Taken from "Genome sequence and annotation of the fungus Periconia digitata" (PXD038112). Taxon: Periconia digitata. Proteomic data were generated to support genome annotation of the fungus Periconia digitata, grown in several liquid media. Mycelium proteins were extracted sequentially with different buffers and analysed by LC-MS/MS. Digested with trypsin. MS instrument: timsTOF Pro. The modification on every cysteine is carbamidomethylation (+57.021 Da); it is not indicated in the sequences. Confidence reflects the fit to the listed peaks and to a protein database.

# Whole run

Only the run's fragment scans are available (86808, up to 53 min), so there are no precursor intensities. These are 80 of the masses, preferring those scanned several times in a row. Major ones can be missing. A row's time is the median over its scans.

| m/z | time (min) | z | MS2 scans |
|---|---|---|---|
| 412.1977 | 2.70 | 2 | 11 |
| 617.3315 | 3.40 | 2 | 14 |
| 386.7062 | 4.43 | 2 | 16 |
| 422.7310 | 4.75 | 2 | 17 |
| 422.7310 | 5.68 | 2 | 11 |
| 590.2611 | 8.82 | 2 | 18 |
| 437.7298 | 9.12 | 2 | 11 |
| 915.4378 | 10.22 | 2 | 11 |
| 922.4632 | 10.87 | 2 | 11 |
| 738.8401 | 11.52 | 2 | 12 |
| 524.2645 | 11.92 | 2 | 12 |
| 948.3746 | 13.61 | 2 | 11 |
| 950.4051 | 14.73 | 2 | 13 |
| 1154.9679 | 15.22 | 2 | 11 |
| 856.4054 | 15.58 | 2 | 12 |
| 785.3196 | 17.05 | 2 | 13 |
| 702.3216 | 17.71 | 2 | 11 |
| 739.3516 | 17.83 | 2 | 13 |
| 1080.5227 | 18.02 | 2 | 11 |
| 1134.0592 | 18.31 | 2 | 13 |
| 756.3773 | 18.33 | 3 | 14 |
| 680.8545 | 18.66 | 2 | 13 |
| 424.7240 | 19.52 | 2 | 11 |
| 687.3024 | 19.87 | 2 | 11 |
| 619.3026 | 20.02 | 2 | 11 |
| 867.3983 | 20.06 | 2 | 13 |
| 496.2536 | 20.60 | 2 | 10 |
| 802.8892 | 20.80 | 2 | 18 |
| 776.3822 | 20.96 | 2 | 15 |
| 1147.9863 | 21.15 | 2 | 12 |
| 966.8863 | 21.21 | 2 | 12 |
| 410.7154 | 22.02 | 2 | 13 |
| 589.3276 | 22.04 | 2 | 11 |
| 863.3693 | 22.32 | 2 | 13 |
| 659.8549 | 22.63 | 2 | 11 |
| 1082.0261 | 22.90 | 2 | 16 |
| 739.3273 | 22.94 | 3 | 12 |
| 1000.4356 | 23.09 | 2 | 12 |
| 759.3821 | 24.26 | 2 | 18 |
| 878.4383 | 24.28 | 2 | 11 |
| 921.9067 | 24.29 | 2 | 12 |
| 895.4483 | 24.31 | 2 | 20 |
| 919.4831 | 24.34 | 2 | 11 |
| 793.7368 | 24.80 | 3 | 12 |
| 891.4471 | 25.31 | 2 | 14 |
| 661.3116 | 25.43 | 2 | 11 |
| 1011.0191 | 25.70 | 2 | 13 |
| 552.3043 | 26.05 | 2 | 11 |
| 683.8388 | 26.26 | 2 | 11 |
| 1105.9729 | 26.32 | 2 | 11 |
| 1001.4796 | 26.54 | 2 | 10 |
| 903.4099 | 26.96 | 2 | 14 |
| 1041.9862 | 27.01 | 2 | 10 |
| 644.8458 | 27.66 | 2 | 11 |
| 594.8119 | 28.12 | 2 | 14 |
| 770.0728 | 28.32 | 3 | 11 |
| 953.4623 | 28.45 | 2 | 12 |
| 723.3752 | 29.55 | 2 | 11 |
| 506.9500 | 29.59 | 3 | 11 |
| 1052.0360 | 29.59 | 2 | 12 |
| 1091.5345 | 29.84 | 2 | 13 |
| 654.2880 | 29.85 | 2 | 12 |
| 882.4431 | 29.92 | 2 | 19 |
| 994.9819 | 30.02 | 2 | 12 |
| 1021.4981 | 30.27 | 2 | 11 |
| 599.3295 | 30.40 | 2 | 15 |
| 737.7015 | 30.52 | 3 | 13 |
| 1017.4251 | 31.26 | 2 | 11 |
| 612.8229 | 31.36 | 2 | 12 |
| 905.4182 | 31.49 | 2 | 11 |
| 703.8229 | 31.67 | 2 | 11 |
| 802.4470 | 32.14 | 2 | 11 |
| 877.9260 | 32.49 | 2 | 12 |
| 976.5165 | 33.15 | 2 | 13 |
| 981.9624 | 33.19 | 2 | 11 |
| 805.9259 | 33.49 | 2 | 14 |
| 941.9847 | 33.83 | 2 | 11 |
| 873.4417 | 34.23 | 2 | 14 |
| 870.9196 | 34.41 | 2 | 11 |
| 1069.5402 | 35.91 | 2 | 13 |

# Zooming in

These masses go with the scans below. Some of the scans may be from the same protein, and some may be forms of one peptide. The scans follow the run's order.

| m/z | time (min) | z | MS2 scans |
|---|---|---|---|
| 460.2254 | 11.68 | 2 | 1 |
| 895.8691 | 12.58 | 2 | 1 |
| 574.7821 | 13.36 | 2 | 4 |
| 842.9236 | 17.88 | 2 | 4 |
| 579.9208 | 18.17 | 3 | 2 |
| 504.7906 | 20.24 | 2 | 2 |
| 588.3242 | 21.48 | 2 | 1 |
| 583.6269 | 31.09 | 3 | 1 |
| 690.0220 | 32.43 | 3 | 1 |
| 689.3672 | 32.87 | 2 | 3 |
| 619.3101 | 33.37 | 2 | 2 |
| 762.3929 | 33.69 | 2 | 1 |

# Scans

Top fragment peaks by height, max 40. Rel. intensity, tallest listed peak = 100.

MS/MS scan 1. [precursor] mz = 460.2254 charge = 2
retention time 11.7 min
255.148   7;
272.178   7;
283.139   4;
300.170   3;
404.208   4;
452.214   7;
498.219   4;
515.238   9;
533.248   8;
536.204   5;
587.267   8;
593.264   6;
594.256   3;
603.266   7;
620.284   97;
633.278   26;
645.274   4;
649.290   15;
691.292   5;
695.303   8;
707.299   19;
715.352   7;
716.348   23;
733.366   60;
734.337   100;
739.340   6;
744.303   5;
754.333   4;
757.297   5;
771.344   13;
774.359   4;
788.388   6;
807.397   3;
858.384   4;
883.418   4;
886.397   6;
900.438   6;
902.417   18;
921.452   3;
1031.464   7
Potential peptides: {"WLSEEQK": 0.75}
From: Phosphoinositide phospholipase C (PDIGIT_LOCUS5144, A0A9W4U9U6), if the peptide is right
What each peak is: a2 (272.18); b2 (300.17); y3 (404.21); y4-H2O (515.24); y4 (533.25); y5-NH3 (603.27); y5 (620.28); b5 (645.27); y6-H2O (715.35); y6-NH3 (716.35); y6 (733.37)

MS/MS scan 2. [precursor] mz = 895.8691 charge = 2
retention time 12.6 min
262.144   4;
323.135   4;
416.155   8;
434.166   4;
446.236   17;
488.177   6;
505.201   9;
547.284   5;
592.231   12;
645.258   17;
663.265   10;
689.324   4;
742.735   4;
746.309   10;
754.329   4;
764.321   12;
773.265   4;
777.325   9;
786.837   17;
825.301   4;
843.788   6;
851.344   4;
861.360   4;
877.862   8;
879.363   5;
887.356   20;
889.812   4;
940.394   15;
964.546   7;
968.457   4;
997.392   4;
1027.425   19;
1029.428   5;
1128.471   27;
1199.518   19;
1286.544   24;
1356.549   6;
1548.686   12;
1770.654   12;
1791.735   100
Potential peptides: {"SMSQASATSYDDTPSSR": 0.99}
From: Uncharacterized protein (PDIGIT_LOCUS3561, A0A9W4U7M5)
What each peak is: y2 (262.14); b4-H2O (416.16); b4 (434.17); y4 (446.24); b5-NH3 (488.18); b5 (505.20); y5 (547.28); b6 (592.23); b7-H2O (645.26); b7 (663.27); b8-H2O (746.31); b8 (764.32); y7 (777.33); y15²⁺ (786.84); b9 (851.34); precursor-NH3²⁺ (887.36); y8 (940.39); b10-NH3 (997.39); y9 (1027.43); y10 (1128.47); y11 (1199.52); y12 (1286.54)

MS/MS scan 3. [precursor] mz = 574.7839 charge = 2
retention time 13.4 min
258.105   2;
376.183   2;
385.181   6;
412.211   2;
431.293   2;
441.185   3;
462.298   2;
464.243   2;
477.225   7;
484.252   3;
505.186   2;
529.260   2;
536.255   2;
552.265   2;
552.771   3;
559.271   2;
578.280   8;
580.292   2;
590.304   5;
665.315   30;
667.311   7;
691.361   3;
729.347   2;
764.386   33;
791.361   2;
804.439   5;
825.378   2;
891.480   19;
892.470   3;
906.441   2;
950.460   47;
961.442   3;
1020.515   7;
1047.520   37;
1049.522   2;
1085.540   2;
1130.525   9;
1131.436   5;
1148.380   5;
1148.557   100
Potential peptides: {"TPWVSNSTTR": 0.99}
From: Phosphoinositide phospholipase C (PDIGIT_LOCUS5144, A0A9W4U9U6)
What each peak is: b3 (385.18); y4 (464.24); b4 (484.25); y5 (578.28); y6 (665.32); b6-H2O (667.31); y7 (764.39); y8 (950.46); y9 (1047.52); precursor (1148.56)

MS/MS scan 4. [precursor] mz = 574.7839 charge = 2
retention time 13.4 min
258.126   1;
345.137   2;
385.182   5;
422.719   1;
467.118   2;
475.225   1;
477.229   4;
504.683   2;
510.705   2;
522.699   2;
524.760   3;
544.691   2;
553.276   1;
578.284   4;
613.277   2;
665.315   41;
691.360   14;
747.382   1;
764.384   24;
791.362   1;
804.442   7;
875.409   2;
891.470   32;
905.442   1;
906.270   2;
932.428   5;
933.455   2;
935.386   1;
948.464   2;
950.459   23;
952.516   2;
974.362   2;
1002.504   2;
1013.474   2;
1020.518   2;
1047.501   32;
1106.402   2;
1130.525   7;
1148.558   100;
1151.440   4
Same precursor as scan 3 and at about the same time. The peaks in common include that scan's b3, y5, y6, y7, y8 and y9.
Potential peptides: {"TPWVSNSTTR": 0.99}
From: Phosphoinositide phospholipase C (PDIGIT_LOCUS5144, A0A9W4U9U6)
What each peak is: b3 (385.18); b5-H2O (553.28); y5 (578.28); y6 (665.32); y7 (764.38); y8 (950.46); y9 (1047.50); precursor (1148.56)

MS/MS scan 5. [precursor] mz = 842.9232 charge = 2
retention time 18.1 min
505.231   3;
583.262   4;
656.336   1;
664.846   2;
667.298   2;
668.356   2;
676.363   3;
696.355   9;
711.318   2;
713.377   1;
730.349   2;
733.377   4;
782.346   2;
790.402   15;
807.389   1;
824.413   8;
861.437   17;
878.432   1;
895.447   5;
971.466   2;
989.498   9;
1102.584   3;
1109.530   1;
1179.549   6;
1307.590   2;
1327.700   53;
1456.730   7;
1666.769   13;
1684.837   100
Potential peptides: {"LDEPQLQAGGGSAAATAK": 0.90}
From: Phosphoinositide phospholipase C (PDIGIT_LOCUS5144, A0A9W4U9U6)
What each peak is: b5 (583.26); a6 (668.36); y8 (676.36); b6 (696.36); y9 (733.38); y10 (790.40); b7-NH3 (807.39); b7 (824.41); y11 (861.44); b8-NH3 (878.43); b8 (895.45); y12 (989.50); y13 (1102.58); y15 (1327.70); y16 (1456.73); precursor (1684.84)

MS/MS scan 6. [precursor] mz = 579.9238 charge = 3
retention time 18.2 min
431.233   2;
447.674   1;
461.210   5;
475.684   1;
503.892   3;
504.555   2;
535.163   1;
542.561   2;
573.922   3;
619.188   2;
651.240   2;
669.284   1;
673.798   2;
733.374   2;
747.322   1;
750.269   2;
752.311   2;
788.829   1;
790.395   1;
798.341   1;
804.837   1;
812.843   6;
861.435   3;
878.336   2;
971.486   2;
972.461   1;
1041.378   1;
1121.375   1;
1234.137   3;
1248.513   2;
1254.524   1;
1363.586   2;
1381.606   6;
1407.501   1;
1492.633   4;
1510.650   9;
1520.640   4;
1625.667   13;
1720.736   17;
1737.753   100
Potential peptides: {"LDEPQLQAGGGSAAATAK with an iron(III) ion in place of three protons (+52.911 Da) (unlocalised)": 0.40}
From: Phosphoinositide phospholipase C (PDIGIT_LOCUS5144, A0A9W4U9U6), if the peptide is right
What each peak is: y11²⁺ (431.23); precursor-H2O³⁺ (573.92); y9 (733.37); y10 (790.40); y17²⁺ (812.84); y11 (861.44); y12-H2O (971.49); y12-NH3 (972.46); y16-NH3 (1492.63); b16 (1520.64); precursor (1737.75)

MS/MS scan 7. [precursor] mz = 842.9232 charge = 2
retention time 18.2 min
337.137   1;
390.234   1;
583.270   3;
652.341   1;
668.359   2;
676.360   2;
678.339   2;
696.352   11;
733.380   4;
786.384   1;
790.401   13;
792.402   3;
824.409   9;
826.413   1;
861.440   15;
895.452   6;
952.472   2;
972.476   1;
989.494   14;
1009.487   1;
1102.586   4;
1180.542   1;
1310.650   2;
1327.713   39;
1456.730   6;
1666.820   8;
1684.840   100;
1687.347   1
The same precursor as scan 5 and at about the same time. The peaks in common include that scan's b8, y8, y9, y10, y11, y12, y13 and y16.
Potential peptides: {"LDEPQLQAGGGSAAATAK": 0.99}
From: Phosphoinositide phospholipase C (PDIGIT_LOCUS5144, A0A9W4U9U6)
What each peak is: y4 (390.23); b5 (583.27); a6 (668.36); y8 (676.36); b6-H2O (678.34); b6 (696.35); y9 (733.38); y17²⁺ (786.38); y10 (790.40); b7 (824.41); y11 (861.44); b8 (895.45); b9 (952.47); y12-NH3 (972.48); y12 (989.49); b10 (1009.49); y13 (1102.59); y15-NH3 (1310.65); y16 (1456.73); precursor (1684.84)

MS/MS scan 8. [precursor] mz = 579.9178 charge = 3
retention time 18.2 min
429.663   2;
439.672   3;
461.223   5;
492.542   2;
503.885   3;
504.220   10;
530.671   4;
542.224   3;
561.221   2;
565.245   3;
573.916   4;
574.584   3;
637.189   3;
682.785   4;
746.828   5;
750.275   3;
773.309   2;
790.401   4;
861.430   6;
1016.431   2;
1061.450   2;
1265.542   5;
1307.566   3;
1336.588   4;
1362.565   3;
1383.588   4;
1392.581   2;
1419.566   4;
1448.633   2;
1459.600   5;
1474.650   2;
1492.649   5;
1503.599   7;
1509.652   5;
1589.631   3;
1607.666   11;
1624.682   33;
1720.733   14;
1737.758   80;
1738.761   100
Potential peptides: {"LDEPQLQAGGGSAAATAK, carrying an iron(III) ion in place of three protons (+52.911 Da) at an undetermined site": 0.30}
From: Phosphoinositide phospholipase C (PDIGIT_LOCUS5144, A0A9W4U9U6), if the peptide is right
What each peak is: y16³⁺ (503.89); precursor-H2O³⁺ (573.92); y16-NH3²⁺ (746.83); y10 (790.40); y11 (861.43); b15 (1419.57); y16-NH3 (1492.65); b16-NH3 (1503.60); y16 (1509.65); y17-NH3 (1607.67); y17 (1624.68); precursor (1737.76); precursor iso1 (1738.76)

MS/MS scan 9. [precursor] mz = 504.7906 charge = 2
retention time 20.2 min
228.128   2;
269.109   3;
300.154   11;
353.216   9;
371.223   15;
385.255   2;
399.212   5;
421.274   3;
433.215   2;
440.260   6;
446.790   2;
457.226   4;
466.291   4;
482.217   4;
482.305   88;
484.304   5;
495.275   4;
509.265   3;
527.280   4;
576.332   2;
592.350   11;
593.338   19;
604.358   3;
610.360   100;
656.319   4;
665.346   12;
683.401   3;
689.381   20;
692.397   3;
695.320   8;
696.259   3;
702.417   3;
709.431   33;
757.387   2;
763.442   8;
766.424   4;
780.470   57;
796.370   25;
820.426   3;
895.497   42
Potential peptides: {"LDAVQPLPR": 0.99}
From: Uncharacterized protein (PDIGIT_LOCUS3561, A0A9W4U7M5)
What each peak is: b3 (300.15); y3 (385.26); y4 (482.31); b5-H2O (509.27); b5 (527.28); y5-NH3 (593.34); y5 (610.36); y6 (709.43); y7-NH3 (763.44); y7 (780.47); y8 (895.50)

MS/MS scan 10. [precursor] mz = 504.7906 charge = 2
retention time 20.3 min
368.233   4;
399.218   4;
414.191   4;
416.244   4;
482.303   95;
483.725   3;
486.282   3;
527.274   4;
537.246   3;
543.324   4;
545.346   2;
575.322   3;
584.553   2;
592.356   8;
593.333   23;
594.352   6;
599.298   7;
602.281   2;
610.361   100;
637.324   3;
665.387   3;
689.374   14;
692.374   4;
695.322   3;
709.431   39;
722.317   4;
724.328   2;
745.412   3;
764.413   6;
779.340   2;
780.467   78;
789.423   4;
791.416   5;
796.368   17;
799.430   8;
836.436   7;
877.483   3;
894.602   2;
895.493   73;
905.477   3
Same precursor as scan 9 and at about the same time. The peaks in common include scan 9's b5, y4, y5, y6, y7 and y8.
Potential peptides: {"LDAVQPLPR": 0.99}
From: Uncharacterized protein (PDIGIT_LOCUS3561, A0A9W4U7M5)
What each peak is: y3-NH3 (368.23); b4 (399.22); internal-DAVQ (414.19); y4 (482.30); b5 (527.27); y5-NH3 (593.33); y5 (610.36); y6 (709.43); y7 (780.47); y8-H2O (877.48); y8 (895.49)

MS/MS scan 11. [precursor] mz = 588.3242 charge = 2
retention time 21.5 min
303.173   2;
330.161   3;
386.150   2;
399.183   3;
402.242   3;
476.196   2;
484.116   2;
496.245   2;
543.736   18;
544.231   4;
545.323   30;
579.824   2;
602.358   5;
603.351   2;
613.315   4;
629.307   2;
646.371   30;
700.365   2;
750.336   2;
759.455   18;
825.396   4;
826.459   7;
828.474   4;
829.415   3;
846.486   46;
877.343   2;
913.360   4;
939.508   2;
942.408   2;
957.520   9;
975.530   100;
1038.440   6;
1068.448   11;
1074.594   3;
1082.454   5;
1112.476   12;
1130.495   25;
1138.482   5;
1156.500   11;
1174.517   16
Potential peptides: {"TVESLTPTLSK": 0.99}
From: Phosphoinositide phospholipase C (PDIGIT_LOCUS5144, A0A9W4U9U6)
What each peak is: b3 (330.16); b4-H2O (399.18); y5 (545.32); b6-H2O (613.32); y6 (646.37); y7 (759.46); y8-H2O (828.47); b8 (829.42); y8 (846.49); y9-H2O (957.52); y9 (975.53); y10 (1074.59)

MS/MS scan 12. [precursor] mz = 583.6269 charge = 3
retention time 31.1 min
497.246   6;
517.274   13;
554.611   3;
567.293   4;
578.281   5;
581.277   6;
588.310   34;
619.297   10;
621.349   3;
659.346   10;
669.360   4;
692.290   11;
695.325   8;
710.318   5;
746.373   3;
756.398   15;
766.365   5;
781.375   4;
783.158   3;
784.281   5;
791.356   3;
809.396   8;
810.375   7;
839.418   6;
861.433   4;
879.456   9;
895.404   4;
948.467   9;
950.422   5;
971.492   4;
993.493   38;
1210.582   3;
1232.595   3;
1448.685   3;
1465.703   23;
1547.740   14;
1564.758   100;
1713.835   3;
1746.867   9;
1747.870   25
Potential peptides: {"ALVEVHETNPAALFTH": 0.99}
From: Phosphoinositide phospholipase C (PDIGIT_LOCUS5144, A0A9W4U9U6)
What each peak is: b9²⁺ (497.25); y4 (517.27); y5 (588.31); y11²⁺ (619.30); y6 (659.35); y7 (756.40); y15²⁺ (839.42); b8-H2O (861.43); b8 (879.46); y9 (971.49); b9 (993.49); y13-NH3 (1448.69); y13 (1465.70); y14-NH3 (1547.74); y14 (1564.76)

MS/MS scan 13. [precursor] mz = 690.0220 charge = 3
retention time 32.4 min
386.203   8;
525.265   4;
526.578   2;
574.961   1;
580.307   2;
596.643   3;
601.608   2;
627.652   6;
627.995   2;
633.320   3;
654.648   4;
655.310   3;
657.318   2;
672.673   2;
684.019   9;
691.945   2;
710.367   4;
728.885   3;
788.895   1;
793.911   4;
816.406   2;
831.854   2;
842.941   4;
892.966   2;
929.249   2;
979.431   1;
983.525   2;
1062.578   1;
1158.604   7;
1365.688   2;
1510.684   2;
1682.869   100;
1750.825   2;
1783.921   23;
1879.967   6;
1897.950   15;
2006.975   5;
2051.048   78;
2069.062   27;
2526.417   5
Potential peptides: {"GLNTPEANIPTHIFSLSEK": 0.90}
From: Phosphoinositide phospholipase C (PDIGIT_LOCUS5144, A0A9W4U9U6)
What each peak is: b4 (386.20); internal-PEANI (525.27); y17³⁺ (633.32); precursor-H2O³⁺ (684.02); y6 (710.37); y13²⁺ (728.89); y10 (1158.60); y15 (1682.87); y16 (1783.92); y17-H2O (1879.97); y17 (1897.95)

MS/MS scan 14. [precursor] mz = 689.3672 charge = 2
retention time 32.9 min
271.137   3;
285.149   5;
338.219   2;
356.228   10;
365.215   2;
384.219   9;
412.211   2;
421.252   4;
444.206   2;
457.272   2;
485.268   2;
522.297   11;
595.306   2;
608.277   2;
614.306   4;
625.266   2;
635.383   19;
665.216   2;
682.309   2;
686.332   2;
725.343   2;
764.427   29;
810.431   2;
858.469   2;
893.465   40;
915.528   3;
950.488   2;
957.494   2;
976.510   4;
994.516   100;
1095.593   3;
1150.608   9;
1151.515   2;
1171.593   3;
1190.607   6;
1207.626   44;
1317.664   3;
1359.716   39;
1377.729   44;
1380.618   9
Potential peptides: {"GIGGVTEELTFVR": 0.99}
From: Phosphoinositide phospholipase C (PDIGIT_LOCUS5144, A0A9W4U9U6)
What each peak is: b4 (285.15); a5 (356.23); b5 (384.22); y3 (421.25); a6 (457.27); b6 (485.27); y4 (522.30); y11-H2O²⁺ (595.31); b7 (614.31); y5 (635.38); b8-H2O (725.34); y6 (764.43); y7 (893.47); b10 (957.49); y8-H2O (976.51); y8 (994.52); y10 (1150.61); y11-NH3 (1190.61); y11 (1207.63); precursor (1377.73)

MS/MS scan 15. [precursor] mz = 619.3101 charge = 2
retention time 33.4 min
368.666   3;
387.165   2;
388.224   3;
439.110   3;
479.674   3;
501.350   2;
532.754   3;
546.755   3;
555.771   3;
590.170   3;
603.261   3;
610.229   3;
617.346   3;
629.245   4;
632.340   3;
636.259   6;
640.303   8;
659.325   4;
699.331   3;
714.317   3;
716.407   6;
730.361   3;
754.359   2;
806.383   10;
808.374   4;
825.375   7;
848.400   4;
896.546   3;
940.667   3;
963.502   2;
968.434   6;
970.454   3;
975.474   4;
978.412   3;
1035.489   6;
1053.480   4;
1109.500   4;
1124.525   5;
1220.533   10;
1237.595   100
Potential peptides: {"LGVYFGGYSFK": 0.50}
From: Phosphoinositide phospholipase C (PDIGIT_LOCUS5144, A0A9W4U9U6), if the peptide is right
What each peak is: y6-H2O (640.30); y8 (968.43); y10 (1124.53)

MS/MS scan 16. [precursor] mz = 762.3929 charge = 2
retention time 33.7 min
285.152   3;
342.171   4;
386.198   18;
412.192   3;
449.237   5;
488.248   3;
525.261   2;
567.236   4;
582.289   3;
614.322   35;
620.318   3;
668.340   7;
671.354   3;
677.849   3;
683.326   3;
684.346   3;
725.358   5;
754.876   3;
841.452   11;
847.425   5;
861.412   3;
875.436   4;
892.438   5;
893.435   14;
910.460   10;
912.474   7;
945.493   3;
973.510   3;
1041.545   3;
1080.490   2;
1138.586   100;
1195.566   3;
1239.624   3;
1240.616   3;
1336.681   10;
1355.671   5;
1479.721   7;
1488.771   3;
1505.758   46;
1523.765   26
Relative to scan 13, the neutral mass is about 544.27 Da lighter. The peaks in common include that scan's b4. Moved by the same mass: that scan's y10 to 614.32 (y5 here), y15 to 1138.59 (y10 here), y16 to 1239.62 (y11 here).
Potential peptides: {"GLNTPEANIPTHIF": 0.90}
From: Phosphoinositide phospholipase C (PDIGIT_LOCUS5144, A0A9W4U9U6)
What each peak is: b3 (285.15); b4 (386.20); internal-PEANI (525.26); y5 (614.32); y11²⁺ (620.32); y12-H2O²⁺ (668.34); b13-NH3²⁺ (671.35); b7 (683.33); y13-NH3²⁺ (725.36); y7 (841.45); b9-H2O (892.44); b9-NH3 (893.44); b9 (910.46); y8 (912.47); y9 (1041.55); y10 (1138.59); y11 (1239.62); precursor (1523.77)

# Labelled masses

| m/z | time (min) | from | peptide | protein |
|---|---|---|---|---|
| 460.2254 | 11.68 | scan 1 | WLSEEQK (uncertain) | Phosphoinositide phospholipase C (A0A9W4U9U6), if the peptide is right |
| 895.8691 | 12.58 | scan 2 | SMSQASATSYDDTPSSR | Uncharacterized protein (A0A9W4U7M5) |
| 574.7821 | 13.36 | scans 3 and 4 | TPWVSNSTTR | Phosphoinositide phospholipase C (A0A9W4U9U6) |
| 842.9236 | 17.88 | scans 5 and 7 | LDEPQLQAGGGSAAATAK | Phosphoinositide phospholipase C (A0A9W4U9U6) |
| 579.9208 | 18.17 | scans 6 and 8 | LDEPQLQAGGGSAAATAK with an iron(III) ion in place of three protons (+52.911 Da) (unlocalised) (only a guess) | Phosphoinositide phospholipase C (A0A9W4U9U6), if the peptide is right |
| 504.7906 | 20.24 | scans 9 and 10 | LDAVQPLPR | Uncharacterized protein (A0A9W4U7M5) |
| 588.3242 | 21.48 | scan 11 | TVESLTPTLSK | Phosphoinositide phospholipase C (A0A9W4U9U6) |
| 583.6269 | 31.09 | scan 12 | ALVEVHETNPAALFTH | Phosphoinositide phospholipase C (A0A9W4U9U6) |
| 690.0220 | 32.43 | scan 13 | GLNTPEANIPTHIFSLSEK | Phosphoinositide phospholipase C (A0A9W4U9U6) |
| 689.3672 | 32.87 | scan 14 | GIGGVTEELTFVR | Phosphoinositide phospholipase C (A0A9W4U9U6) |
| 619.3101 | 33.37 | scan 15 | LGVYFGGYSFK (only a guess) | Phosphoinositide phospholipase C (A0A9W4U9U6), if the peptide is right |
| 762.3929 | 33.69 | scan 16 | GLNTPEANIPTHIF | Phosphoinositide phospholipase C (A0A9W4U9U6) |

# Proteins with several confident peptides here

- Scans 2, 9 and 10: 2 peptides of Uncharacterized protein (PDIGIT_LOCUS3561, A0A9W4U7M5). These scans cover residues 183-199 and 337-345 of its 475 residues.
- Scans 3, 4, 5, 7, 11, 12, 13, 14 and 16: 7 peptides of Phosphoinositide phospholipase C (PDIGIT_LOCUS5144, A0A9W4U9U6). These scans cover residues 21-38, 41-51, 234-243, 410-444 and 605-617 of its 673 residues. Scans 1, 6, 8 and 15 may belong here too.